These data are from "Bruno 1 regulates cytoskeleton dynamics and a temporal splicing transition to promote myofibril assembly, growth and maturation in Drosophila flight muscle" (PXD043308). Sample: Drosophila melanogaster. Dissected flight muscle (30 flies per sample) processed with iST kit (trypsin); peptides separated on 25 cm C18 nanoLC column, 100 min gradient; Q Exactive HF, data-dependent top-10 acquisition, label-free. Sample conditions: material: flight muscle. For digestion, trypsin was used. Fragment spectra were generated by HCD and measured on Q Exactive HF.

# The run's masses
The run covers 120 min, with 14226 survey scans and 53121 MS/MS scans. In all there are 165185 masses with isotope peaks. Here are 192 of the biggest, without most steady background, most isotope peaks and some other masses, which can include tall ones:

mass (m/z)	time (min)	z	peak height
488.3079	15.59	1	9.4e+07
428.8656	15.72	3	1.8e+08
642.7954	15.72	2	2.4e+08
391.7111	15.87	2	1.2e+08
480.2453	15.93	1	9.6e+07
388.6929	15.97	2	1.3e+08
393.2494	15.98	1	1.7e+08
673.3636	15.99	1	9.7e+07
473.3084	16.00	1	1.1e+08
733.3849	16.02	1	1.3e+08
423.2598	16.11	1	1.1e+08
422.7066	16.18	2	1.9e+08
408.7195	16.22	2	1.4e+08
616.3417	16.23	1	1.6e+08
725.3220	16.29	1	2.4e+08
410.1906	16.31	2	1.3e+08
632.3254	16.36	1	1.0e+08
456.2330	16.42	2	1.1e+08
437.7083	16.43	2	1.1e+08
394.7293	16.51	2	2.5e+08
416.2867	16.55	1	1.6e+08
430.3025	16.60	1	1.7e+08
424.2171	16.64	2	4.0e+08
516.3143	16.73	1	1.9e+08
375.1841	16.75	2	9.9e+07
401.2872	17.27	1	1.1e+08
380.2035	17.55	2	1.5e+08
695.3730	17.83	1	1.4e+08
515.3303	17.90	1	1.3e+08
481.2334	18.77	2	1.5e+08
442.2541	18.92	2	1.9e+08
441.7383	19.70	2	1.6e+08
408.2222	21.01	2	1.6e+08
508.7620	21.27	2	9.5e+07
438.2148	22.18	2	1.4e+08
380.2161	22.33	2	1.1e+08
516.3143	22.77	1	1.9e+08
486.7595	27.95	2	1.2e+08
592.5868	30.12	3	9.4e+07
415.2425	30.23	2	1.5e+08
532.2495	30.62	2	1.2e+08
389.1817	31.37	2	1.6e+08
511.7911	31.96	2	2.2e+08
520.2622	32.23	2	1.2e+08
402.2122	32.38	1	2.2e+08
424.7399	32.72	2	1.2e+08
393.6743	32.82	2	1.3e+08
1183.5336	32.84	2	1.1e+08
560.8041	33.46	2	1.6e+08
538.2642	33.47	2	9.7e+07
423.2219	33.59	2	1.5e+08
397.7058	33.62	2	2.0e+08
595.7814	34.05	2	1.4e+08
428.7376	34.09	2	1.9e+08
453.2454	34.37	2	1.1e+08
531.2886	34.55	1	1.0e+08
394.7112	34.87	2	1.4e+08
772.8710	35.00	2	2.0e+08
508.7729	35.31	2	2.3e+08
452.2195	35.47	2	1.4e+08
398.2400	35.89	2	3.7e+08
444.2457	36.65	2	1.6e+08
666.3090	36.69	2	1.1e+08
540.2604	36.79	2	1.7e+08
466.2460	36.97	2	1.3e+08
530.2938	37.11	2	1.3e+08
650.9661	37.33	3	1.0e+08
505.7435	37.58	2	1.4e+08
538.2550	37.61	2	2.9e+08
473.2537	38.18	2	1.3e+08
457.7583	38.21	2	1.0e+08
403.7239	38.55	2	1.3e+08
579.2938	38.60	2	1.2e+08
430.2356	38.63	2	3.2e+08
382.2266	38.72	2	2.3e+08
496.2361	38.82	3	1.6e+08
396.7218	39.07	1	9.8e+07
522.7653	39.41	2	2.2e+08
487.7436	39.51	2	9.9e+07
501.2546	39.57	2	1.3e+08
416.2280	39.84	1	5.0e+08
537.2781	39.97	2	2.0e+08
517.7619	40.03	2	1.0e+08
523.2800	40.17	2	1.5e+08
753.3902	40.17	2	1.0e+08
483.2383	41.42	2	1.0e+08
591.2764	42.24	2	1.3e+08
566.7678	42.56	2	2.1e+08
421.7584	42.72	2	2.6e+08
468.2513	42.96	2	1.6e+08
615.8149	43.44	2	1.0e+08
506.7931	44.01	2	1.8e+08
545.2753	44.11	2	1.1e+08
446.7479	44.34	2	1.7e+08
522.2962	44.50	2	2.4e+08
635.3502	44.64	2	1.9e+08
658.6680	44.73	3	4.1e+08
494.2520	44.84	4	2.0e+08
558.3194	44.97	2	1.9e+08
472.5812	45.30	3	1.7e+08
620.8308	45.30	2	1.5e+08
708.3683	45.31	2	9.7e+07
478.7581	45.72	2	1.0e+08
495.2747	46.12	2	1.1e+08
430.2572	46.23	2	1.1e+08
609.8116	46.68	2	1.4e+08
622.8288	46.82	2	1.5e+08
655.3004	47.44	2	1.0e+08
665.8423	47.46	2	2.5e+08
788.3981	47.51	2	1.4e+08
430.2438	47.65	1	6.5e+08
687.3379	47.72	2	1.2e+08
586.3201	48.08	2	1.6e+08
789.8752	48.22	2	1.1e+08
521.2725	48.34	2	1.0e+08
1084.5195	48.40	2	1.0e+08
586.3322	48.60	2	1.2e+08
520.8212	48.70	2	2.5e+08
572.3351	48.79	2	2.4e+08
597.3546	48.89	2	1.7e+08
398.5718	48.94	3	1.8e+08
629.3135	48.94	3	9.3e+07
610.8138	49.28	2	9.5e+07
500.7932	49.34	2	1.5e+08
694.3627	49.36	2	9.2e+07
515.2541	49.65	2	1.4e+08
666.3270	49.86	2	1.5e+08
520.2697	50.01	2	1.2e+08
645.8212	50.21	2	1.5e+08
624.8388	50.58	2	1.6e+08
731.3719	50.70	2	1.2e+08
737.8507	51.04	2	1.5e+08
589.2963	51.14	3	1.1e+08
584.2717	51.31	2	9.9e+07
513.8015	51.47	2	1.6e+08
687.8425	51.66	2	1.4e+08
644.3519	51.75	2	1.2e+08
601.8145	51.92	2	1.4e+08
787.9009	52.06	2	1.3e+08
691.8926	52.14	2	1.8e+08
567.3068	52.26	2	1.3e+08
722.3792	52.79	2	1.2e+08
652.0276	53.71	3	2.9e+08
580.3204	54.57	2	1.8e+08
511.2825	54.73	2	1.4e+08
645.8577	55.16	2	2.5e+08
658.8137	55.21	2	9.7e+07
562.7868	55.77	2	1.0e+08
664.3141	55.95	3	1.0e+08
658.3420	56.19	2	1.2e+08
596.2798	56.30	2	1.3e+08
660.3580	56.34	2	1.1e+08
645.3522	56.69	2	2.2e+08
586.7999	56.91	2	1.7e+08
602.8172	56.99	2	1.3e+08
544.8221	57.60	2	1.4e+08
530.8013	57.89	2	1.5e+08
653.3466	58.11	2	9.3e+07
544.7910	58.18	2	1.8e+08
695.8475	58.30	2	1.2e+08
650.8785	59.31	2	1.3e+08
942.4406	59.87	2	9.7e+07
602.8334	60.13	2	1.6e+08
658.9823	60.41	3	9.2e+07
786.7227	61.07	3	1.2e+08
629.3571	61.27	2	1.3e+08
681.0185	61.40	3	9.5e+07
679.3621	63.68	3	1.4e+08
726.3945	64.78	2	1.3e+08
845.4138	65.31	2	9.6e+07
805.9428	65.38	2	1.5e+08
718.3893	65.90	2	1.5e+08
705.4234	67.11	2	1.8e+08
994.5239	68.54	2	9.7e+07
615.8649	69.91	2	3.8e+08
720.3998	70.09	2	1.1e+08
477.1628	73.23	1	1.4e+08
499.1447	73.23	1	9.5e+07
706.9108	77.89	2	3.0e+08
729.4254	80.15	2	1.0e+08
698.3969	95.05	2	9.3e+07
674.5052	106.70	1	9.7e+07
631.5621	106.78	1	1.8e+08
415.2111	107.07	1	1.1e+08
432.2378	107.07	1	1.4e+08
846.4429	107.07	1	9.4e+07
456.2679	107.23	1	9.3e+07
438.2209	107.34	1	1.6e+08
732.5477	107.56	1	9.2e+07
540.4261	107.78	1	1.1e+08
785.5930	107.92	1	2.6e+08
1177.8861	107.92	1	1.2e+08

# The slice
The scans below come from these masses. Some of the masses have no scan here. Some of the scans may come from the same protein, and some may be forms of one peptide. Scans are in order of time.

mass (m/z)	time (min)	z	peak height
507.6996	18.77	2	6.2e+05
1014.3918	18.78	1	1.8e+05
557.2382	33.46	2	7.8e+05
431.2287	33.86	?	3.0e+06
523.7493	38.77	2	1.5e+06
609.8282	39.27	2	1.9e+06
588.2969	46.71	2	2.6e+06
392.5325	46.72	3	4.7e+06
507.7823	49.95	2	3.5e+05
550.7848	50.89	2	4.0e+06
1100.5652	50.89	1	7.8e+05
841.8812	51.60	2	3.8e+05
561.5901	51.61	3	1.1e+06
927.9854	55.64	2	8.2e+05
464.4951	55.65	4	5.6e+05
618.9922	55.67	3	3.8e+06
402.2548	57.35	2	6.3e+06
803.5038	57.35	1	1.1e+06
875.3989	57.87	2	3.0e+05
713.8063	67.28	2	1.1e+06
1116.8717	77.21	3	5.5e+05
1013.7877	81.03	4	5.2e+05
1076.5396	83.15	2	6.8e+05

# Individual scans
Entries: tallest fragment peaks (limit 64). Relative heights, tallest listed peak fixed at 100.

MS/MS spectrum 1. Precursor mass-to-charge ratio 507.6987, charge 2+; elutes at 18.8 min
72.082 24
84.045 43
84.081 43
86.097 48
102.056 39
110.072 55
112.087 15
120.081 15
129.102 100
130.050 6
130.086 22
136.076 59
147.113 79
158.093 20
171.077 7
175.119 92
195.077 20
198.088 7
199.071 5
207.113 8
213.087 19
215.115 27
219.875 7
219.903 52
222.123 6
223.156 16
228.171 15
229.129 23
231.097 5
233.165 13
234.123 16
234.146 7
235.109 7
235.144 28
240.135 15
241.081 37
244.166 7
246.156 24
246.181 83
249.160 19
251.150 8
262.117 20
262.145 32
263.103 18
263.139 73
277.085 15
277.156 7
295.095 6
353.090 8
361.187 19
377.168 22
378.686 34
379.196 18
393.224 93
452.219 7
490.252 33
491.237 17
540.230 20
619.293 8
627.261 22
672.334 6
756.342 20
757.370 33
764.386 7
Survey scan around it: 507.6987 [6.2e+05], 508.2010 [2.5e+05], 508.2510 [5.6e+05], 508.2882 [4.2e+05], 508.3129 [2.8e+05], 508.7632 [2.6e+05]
Putative IDs: {"EEESYDDK": "99%"}
Protein: H/ACA ribonucleoprotein complex subunit 2 (NHP2, Q9V3U2)
Matched peaks: imm E-H2O (84.045), imm K-NH3 (84.081), a1 (102.056), y1-H2O (129.102), y1-NH3 (130.086), imm Y (136.076), y1 (147.113), a2 (231.097), b2-H2O (241.081), y2 (262.145), y3 (377.168), y4 (540.230), y5 (627.261)

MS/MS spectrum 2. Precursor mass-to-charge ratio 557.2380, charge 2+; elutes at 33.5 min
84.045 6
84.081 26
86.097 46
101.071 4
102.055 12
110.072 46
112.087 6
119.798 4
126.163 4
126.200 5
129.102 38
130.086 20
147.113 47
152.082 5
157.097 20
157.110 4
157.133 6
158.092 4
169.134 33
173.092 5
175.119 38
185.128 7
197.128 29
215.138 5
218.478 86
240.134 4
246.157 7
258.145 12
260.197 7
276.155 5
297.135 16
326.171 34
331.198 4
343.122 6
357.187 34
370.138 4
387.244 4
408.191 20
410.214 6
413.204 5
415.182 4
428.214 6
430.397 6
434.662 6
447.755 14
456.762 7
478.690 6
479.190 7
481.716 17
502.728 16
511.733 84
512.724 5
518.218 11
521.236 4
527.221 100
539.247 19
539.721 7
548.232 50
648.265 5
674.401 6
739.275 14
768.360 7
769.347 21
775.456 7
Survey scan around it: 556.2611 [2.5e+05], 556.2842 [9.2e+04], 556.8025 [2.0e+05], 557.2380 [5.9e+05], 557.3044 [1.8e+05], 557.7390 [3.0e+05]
Putative IDs: unassigned

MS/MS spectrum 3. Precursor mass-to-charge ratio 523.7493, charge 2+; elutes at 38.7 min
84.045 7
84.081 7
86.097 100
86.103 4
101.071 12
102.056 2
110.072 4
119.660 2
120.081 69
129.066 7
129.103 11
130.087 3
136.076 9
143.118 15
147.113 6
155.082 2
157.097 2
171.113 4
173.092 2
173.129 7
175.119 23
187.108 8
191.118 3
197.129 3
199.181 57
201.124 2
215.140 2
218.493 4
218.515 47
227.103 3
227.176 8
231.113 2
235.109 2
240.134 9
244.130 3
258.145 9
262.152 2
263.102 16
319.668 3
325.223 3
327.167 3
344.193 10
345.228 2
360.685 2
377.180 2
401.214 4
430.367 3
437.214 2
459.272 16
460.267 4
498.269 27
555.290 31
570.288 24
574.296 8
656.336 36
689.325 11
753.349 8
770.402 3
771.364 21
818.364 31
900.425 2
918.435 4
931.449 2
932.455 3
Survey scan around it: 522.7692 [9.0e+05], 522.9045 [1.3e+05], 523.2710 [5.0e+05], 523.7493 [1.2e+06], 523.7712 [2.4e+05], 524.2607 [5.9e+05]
Putative IDs: {"GAFDTGPPER": "99%"}
Protein: H/ACA ribonucleoprotein complex subunit 1 (Gar1, Q7KVQ0)
Matched peaks: imm E-H2O (84.045), a2 (101.071), imm E (102.056), imm F (120.081), b2 (129.066), y1 (175.119), y6-H2O²⁺ (319.668), y7-H2O²⁺ (377.180), y3 (401.214), y4 (498.269), y5 (555.290), y6 (656.336), y7-H2O (753.349), y7 (771.364), y8-H2O (900.425), y8 (918.435)

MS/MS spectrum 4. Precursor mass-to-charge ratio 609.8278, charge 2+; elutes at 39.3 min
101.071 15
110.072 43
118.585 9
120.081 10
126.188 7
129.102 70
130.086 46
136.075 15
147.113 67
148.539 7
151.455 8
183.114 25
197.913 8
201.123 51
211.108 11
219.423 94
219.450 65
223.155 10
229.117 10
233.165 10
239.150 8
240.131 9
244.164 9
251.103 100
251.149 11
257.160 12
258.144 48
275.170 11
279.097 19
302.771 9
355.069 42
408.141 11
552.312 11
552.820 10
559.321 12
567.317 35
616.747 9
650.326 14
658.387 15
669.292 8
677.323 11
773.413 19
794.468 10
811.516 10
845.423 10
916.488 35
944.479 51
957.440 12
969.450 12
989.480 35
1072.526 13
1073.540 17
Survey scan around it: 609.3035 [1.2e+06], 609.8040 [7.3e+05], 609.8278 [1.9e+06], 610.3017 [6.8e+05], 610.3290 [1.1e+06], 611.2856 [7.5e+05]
Putative IDs: {"DYEIRPAVQK": "99%"}
Protein: Heme oxygenase (Ho, Q9VGJ9)
Matched peaks: imm Q (101.071), y1-H2O (129.102), y1-NH3 (130.086), imm Y (136.075), y1 (147.113), a2 (251.103), y2-H2O (257.160), y2-NH3 (258.144), y2 (275.170), b2 (279.097), b3 (408.141), y9²⁺ (552.312), b5 (677.323), y7 (811.516), b7 (845.423), a8 (916.488), b8 (944.479), b9 (1072.526)
Apparently also in the isolation window: EVTDDVNQGLK/2 at m/z 609.30, with b2 (229.117), y5 (559.321), y6 (658.387), y7 (773.413), y9 (989.480)

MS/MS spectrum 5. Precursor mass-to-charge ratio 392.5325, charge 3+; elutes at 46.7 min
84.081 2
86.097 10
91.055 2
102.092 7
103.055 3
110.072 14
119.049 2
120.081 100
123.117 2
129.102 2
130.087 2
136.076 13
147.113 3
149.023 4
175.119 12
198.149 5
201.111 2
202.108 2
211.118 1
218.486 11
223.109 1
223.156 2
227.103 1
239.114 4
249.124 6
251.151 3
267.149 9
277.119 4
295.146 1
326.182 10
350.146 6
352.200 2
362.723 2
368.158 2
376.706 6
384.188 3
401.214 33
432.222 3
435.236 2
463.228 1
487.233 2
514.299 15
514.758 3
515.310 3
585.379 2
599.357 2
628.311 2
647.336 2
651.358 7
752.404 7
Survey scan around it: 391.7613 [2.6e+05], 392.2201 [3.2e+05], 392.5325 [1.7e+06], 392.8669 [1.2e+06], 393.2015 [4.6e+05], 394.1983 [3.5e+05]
Putative IDs: {"FFETHLPER": "99%"}
Protein: Heme oxygenase (Ho, Q9VGJ9)
Matched peaks: imm L/I (86.097), imm H (110.072), imm F (120.081), y1 (175.119), y3²⁺ (201.111), internal TH-CO (211.118), internal HL-CO (223.156), internal PE (227.103), internal TH (239.114), internal FE-CO (249.124), internal HL (251.151), a2 (267.149), internal FE (277.119), b2 (295.146), y5²⁺ (326.182), internal ETH-H2O (350.146), internal THL (352.200), internal ETH (368.158), y6²⁺ (376.706), y3-NH3 (384.188), y3 (401.214), y7-H2O²⁺ (432.222), y4 (514.299), y8²⁺ (514.758), y5 (651.358), y6 (752.404)

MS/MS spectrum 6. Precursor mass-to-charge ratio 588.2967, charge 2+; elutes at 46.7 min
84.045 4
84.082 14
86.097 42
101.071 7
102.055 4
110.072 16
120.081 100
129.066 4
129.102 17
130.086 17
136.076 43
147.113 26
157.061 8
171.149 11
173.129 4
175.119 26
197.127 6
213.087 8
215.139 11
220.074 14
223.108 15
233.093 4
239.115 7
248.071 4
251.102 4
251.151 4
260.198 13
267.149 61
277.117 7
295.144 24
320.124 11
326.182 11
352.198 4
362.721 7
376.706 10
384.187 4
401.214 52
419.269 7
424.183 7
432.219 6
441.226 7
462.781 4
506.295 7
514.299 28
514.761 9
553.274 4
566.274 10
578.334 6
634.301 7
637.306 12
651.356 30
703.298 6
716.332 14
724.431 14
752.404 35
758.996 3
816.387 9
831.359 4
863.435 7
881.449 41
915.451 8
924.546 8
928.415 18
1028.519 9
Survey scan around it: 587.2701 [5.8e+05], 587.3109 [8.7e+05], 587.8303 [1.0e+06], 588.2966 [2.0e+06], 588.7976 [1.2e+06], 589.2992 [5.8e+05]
Same neutral mass as scan 5, in a different charge state and at about the same time. Recurring here: scan 5's y1, y3, y4, y5, y5²⁺, y6, y6²⁺ and y8²⁺.
Putative IDs: {"FFETHLPER": "99%"}
Protein: Heme oxygenase (Ho, Q9VGJ9)
Matched peaks: imm E-H2O (84.045), imm L/I (86.097), imm E (102.055), imm H (110.072), imm F (120.081), y1 (175.119), internal TH (239.115), internal HL (251.151), a2 (267.149), internal FE (277.117), b2 (295.144), y5²⁺ (326.182), internal THL (352.198), y6²⁺ (376.706), y3-NH3 (384.187), y3 (401.214), b3 (424.183), y7-H2O²⁺ (432.219), y7²⁺ (441.226), y4 (514.299), y8²⁺ (514.761), y5 (651.356), y6 (752.404), y7-H2O (863.435), y7 (881.449), y8 (1028.519)
Apparently also in the isolation window: YSSLHDIVIK/2 at m/z 587.83, with y1 (147.113), b2 (251.102), y2 (260.198), y6 (724.431), b7 (816.387), b8 (915.451), y8 (924.546)

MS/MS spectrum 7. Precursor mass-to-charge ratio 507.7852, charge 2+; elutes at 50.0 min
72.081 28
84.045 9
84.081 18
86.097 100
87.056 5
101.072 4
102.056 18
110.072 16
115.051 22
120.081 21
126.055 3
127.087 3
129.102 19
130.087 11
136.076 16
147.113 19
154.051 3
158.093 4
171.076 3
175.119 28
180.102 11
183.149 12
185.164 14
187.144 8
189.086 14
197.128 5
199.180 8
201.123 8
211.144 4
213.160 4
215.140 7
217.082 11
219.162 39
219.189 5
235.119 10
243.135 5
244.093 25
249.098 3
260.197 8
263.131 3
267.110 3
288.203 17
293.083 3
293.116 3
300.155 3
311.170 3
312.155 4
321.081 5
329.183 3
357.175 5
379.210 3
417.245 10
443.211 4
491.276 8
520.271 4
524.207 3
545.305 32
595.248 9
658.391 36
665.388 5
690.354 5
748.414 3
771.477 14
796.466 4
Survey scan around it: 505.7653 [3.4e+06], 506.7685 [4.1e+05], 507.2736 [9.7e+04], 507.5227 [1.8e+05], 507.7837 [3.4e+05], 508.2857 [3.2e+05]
Putative IDs: {"GGELLQEIR": "99%"}
Protein: Tudor and KH domain-containing protein homolog (papi, Q9VQ91)
Matched peaks: imm E-H2O (84.045), imm L/I (86.097), a2 (87.056), imm Q (101.072), imm E (102.056), b2 (115.051), y1-NH3 (158.093), y1 (175.119), internal EL-CO (215.140), internal EL (243.135), b3 (244.093), y2 (288.203), internal GEL (300.155), a4 (329.183), b4 (357.175), y3 (417.245), y4 (545.305), y5 (658.391), y6 (771.477)

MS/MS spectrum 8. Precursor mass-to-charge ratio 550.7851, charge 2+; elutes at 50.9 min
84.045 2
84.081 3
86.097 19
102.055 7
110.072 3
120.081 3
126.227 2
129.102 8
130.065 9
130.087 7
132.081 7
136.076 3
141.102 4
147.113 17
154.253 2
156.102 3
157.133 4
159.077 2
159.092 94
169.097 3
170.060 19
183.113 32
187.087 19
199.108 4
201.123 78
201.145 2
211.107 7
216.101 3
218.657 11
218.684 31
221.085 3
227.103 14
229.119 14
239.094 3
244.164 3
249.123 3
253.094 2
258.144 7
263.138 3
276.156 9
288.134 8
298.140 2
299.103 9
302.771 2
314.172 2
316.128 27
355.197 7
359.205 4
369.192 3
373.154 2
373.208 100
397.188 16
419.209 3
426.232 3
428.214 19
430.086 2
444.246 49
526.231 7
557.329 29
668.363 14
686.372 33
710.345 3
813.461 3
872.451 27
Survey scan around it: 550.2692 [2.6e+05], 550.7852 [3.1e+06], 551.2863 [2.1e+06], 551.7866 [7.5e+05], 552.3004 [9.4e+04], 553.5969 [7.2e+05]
Putative IDs: {"EVWEIAPEK": "99%"}
Protein: Electron transfer flavoprotein-ubiquinone oxidoreductase (Etf-QO, Q7JWF1)
Matched peaks: imm E-H2O (84.045), imm K-NH3 (84.081), imm L/I (86.097), a1 (102.055), y1-H2O (129.102), y1-NH3 (130.087), internal AP-CO (141.102), y1 (147.113), imm W (159.092), internal AP (169.097), internal PE-CO (199.108), a2 (201.123), b2-H2O (211.107), internal PE (227.103), b2 (229.119), y2-H2O (258.144), y2 (276.156), internal WE-CO (288.134), internal APE (298.140), internal EIA (314.172), internal WE (316.128), y3-H2O (355.197), y3 (373.208), b3-H2O (397.188), y4-H2O (426.232), y7-NH3²⁺ (428.214), y4 (444.246), b4-H2O (526.231), y5 (557.329), y6-H2O (668.363), y6 (686.372), b6-H2O (710.345), y7 (872.451)

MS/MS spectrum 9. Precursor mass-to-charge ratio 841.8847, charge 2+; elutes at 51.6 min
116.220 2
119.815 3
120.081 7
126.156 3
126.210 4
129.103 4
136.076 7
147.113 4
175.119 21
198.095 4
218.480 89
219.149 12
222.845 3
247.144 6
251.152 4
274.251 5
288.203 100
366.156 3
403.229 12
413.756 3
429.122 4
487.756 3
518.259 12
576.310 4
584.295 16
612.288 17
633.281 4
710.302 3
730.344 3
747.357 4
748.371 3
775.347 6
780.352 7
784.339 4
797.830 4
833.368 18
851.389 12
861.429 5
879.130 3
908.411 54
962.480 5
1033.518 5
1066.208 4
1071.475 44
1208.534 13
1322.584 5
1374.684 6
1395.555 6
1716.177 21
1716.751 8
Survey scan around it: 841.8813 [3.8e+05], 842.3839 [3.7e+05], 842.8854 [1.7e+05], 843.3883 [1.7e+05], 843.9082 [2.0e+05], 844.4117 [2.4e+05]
Putative IDs: {"VFNNHYGAFDDDLR": "99%"}
Protein: Heme oxygenase (Ho, Q9VGJ9)
Matched peaks: imm F (120.081), imm Y (136.076), y1 (175.119), a2 (219.149), b2 (247.144), y2 (288.203), y3 (403.229), y4 (518.259), a5 (584.295), b5 (612.288), y5 (633.281), y12-NH3²⁺ (710.302), a6 (747.357), b6 (775.347), y6 (780.352), precursor-NH3²⁺ (833.368), y7 (851.389), y8 (908.411), y9 (1071.475), y10 (1208.534), y11 (1322.584), b12 (1395.555)

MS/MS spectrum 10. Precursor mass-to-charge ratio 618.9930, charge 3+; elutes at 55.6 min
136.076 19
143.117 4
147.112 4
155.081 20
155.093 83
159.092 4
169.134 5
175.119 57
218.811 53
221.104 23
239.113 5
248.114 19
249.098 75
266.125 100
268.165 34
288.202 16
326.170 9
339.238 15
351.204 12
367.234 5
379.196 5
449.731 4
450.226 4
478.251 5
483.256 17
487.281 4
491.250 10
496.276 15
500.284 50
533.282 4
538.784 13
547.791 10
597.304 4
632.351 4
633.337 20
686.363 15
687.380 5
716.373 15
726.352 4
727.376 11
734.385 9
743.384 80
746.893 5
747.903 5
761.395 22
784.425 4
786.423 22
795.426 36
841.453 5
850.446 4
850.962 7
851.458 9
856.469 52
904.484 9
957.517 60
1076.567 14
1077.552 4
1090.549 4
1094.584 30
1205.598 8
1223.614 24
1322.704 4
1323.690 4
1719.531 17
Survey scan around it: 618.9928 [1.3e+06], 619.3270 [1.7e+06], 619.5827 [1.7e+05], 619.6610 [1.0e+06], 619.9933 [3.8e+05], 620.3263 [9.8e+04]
Putative IDs: {"HQPGLVEHTIGWPLDR": "99%"}
Protein: Electron transfer flavoprotein-ubiquinone oxidoreductase (Etf-QO, Q7JWF1)
Matched peaks: internal PG (155.081), imm W (159.092), y1 (175.119), internal HT-H2O (221.104), internal HT (239.113), b2-H2O (248.114), b2-NH3 (249.098), b2 (266.125), internal PGL (268.165), internal PLD (326.170), internal PGLV (367.234), b8²⁺ (449.731), y4-NH3 (483.256), b9-H2O²⁺ (491.250), internal PGLVE (496.276), y4 (500.284), b5 (533.282), y9-H2O²⁺ (538.784), y9²⁺ (547.791), b6 (632.351), internal PGLVEH (633.337), y5 (686.363), y6-NH3 (726.352), y6 (743.384), y13²⁺ (746.893), b7 (761.395), y14-H2O²⁺ (786.423), y14²⁺ (795.426), y15-H2O²⁺ (850.446), y7 (856.469), y8 (957.517), y9-H2O (1076.567), y9-NH3 (1077.552), y9 (1094.584), y10-H2O (1205.598), y10 (1223.614)

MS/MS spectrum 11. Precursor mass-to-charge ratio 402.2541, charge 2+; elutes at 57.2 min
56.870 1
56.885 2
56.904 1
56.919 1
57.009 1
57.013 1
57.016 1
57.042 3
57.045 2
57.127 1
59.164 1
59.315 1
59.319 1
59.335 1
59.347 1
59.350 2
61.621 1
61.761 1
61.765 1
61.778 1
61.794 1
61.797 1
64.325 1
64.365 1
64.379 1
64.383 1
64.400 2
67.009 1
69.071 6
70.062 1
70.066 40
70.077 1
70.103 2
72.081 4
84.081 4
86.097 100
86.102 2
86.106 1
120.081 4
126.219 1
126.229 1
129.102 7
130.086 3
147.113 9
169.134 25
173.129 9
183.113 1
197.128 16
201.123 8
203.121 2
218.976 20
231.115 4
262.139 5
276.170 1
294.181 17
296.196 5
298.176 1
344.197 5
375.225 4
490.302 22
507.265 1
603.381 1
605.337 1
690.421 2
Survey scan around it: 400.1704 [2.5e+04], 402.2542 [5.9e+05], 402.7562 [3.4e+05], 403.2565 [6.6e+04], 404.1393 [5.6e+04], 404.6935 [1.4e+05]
Putative IDs: {"ISIPVFK": "90%", "LSIPVFK": "10%"}
The sequence fits with Ile and with Leu.
Protein: Electron transfer flavoprotein-ubiquinone oxidoreductase (Etf-QO, Q7JWF1)
Matched peaks for the first candidate: imm P (70.066), imm V (72.081), imm K-NH3 (84.081), imm L/I (86.097), imm F (120.081), y1-H2O (129.102), y1-NH3 (130.086), y1 (147.113), internal PV-CO (169.134), a2 (173.129), b2-H2O (183.113), internal PV (197.128), b2 (201.123), y2-H2O (276.170), y2 (294.181), b3-H2O (296.196), internal SIP (298.176), internal PVF (344.197), y4 (490.302), y5 (603.381), y6 (690.421)

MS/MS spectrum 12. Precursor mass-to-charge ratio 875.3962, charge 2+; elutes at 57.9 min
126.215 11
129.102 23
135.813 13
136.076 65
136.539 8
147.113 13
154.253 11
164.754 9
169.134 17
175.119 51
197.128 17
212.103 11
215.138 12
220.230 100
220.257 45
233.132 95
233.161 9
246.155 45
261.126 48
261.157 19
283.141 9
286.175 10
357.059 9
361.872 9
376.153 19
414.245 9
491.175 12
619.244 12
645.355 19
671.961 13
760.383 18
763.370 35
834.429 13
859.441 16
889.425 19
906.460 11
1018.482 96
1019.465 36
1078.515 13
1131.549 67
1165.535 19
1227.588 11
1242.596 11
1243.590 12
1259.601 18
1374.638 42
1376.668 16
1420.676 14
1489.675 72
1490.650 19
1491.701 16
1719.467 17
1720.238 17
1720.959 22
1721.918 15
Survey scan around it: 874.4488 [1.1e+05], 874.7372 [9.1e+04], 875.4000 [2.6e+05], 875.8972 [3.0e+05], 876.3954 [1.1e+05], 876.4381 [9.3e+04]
Putative IDs: {"M(ox)LDDQIEEDEELVR": "99%"}
Protein: Tudor and KH domain-containing protein homolog (papi, Q9VQ91)
Matched peaks: y1 (175.119), b2-CH4SO (197.128), a2 (233.132), b2 (261.126), b3 (376.153), b4 (491.175), b5 (619.244), y5 (645.355), y6 (760.383), y7 (889.425), y8 (1018.482), y9 (1131.549), y10-NH3 (1242.596), y10-NH3 M+1 (1243.590), y10 (1259.601), y11 (1374.638), y12 (1489.675)

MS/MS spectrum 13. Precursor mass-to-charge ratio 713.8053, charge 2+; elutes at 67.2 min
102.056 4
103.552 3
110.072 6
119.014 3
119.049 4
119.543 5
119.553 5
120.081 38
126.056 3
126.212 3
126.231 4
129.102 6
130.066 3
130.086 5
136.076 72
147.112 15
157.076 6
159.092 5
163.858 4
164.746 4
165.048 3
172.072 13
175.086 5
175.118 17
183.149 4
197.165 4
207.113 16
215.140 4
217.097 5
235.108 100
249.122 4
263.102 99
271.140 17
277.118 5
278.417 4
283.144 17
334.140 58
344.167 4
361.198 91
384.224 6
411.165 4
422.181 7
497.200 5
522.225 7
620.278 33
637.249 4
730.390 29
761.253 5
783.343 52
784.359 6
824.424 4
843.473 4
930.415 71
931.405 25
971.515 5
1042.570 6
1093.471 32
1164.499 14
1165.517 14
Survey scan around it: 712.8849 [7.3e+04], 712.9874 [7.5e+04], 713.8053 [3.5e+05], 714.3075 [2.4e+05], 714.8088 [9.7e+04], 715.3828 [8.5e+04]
Putative IDs: {"DFAYFYGSDWR": "99%"}
Protein: Heme oxygenase (Ho, Q9VGJ9)
Matched peaks: imm F (120.081), imm Y (136.076), imm W (159.092), y1 (175.118), a2 (235.108), b2 (263.102), b3 (334.140), y2-NH3 (344.167), y2 (361.198), b4 (497.200), y5 (620.278), y6 (783.343), y7 (930.415), y8 (1093.471), y9 (1164.499)

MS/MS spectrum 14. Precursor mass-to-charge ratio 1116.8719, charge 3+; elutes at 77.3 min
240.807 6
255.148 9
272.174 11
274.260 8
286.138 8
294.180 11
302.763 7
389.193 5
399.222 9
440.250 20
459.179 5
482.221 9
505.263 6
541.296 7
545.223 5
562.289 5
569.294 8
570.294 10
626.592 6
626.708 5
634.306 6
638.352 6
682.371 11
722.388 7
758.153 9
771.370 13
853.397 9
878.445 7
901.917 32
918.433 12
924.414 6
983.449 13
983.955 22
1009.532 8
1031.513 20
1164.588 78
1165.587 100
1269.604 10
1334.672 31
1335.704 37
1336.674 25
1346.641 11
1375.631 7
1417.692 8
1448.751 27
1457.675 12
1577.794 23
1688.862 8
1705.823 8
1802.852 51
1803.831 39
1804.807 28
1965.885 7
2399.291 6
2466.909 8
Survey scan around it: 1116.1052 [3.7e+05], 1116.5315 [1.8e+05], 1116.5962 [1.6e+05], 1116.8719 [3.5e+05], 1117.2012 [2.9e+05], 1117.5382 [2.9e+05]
Putative IDs: {"WLGDQAEALGVEIYPGC(cam)AASEVLFHEDGSVK selected as M+1": "90%"}
Protein: Electron transfer flavoprotein-ubiquinone oxidoreductase (Etf-QO, Q7JWF1)
Matched peaks: a2 (272.174), internal LGD (286.138), internal LGVE (399.222), y5 (505.263), y6 (634.306), y7 (771.370), y16²⁺ (853.397), y17²⁺ (901.917), y8 (918.433), y18²⁺ (983.449), y18²⁺ M+1 (983.955), y9 (1031.513), b12 (1269.604), y12 (1346.641), y13 (1417.692), y17 (1802.852), y18 (1965.885)

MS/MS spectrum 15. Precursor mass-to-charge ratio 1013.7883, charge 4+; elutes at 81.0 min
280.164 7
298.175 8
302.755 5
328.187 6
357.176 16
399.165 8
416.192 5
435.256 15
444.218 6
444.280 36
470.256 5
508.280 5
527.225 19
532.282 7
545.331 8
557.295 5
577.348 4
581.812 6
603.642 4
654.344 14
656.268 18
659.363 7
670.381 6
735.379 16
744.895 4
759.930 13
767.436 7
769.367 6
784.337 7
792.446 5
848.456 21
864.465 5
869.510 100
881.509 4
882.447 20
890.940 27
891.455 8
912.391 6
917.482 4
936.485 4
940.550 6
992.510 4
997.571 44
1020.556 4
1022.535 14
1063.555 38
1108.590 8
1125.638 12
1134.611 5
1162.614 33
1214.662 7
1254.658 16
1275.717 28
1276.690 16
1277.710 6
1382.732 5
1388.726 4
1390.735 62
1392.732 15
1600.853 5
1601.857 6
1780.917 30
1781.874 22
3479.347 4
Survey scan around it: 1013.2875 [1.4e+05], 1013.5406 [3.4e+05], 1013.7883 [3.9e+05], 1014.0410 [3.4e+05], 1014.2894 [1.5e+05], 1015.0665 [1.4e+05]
Putative IDs: {"AAEVGGHILSGAVIDPISLNELIPDWQEQGAPLNTPVTK selected as M+2": "98%"}
Protein: Electron transfer flavoprotein-ubiquinone oxidoreductase (Etf-QO, Q7JWF1)
Matched peaks: internal PIS-H2O (280.164), internal PIS (298.175), internal VID (328.187), internal LNE (357.176), internal PDW (399.165), y8²⁺ (435.256), y4 (444.280), internal PDWQ (527.225), b12²⁺ (532.282), y5 (545.331), b13²⁺ (581.812), internal PISLNE (654.344), internal PDWQE (656.268), y6 (659.363), b8 (735.379), b9 (848.456), y8 (869.510), y16-NH3²⁺ (882.447), y16²⁺ (890.940), b10-H2O (917.482), y9 (940.550), b11 (992.510), y10 (997.571), b21²⁺ (1022.535), b12 (1063.555), y11-NH3 (1108.590), y11 (1125.638), b13 (1162.614), y12 (1254.658), b14 (1275.717), y13 (1382.732), b15 (1390.735), b17 (1600.853), y30²⁺ (1601.857), y16 (1780.917)

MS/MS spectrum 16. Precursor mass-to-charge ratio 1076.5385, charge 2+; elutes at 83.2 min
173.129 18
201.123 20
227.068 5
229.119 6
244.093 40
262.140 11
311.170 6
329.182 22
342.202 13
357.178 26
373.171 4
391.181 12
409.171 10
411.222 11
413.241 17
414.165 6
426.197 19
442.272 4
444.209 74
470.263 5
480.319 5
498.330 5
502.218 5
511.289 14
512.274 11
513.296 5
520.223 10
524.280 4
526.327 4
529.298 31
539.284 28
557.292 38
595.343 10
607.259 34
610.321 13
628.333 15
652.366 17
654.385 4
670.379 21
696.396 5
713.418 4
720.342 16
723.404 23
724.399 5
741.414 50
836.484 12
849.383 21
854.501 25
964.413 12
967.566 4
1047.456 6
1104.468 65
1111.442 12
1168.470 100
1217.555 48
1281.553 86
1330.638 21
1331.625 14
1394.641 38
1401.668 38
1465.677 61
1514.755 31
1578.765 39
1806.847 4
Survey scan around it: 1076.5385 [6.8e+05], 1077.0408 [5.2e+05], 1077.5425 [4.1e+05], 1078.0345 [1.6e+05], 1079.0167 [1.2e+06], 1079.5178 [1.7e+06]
Putative IDs: no peptide assigned

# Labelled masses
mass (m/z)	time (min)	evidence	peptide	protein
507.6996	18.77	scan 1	EEESYDDK	NHP2
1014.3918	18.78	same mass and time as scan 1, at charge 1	EEESYDDK	NHP2
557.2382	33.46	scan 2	unassigned	-
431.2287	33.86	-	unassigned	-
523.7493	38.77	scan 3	GAFDTGPPER	Gar1
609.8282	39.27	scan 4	DYEIRPAVQK	Heme oxygenase (Q9VGJ9)
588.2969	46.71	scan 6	FFETHLPER	Heme oxygenase (Q9VGJ9)
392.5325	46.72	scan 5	FFETHLPER	Heme oxygenase (Q9VGJ9)
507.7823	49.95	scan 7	GGELLQEIR	papi
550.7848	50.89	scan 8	EVWEIAPEK	Etf-QO
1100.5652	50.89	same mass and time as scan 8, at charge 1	EVWEIAPEK	Etf-QO
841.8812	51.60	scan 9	VFNNHYGAFDDDLR	Heme oxygenase (Q9VGJ9)
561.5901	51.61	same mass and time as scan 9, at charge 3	VFNNHYGAFDDDLR	Heme oxygenase (Q9VGJ9)
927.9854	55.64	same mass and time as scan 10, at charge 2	HQPGLVEHTIGWPLDR	Etf-QO
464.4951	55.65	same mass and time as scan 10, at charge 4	HQPGLVEHTIGWPLDR	Etf-QO
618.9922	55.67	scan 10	HQPGLVEHTIGWPLDR	Etf-QO
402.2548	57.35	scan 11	ISIPVFK	Etf-QO
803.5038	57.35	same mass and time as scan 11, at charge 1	ISIPVFK	Etf-QO
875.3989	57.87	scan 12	M(ox)LDDQIEEDEELVR	papi
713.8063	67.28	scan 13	DFAYFYGSDWR	Heme oxygenase (Q9VGJ9)
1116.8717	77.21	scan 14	WLGDQAEALGVEIYPGC(cam)AASEVLFHEDGSVK selected as M+1	Etf-QO
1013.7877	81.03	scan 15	AAEVGGHILSGAVIDPISLNELIPDWQEQGAPLNTPVTK selected as M+2	Etf-QO
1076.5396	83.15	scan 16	unassigned	-

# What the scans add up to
- Scans 4, 5, 6, 9 and 13: 4 peptides of Heme oxygenase (Ho, Q9VGJ9). These scans cover residues 73-81, 96-106, 108-117 and 232-245 of its 296 residues.
- Scans 7 and 12: 2 peptides of Tudor and KH domain-containing protein homolog (papi, Q9VQ91). These scans cover residues 155-163 and 198-211 of its 576 residues.
- Scans 8, 10, 11, 14 and 15: 5 peptides of Electron transfer flavoprotein-ubiquinone oxidoreductase (Etf-QO, Q7JWF1). These scans cover residues 95-133, 145-151, 171-201 and 266-290 of its 604 residues.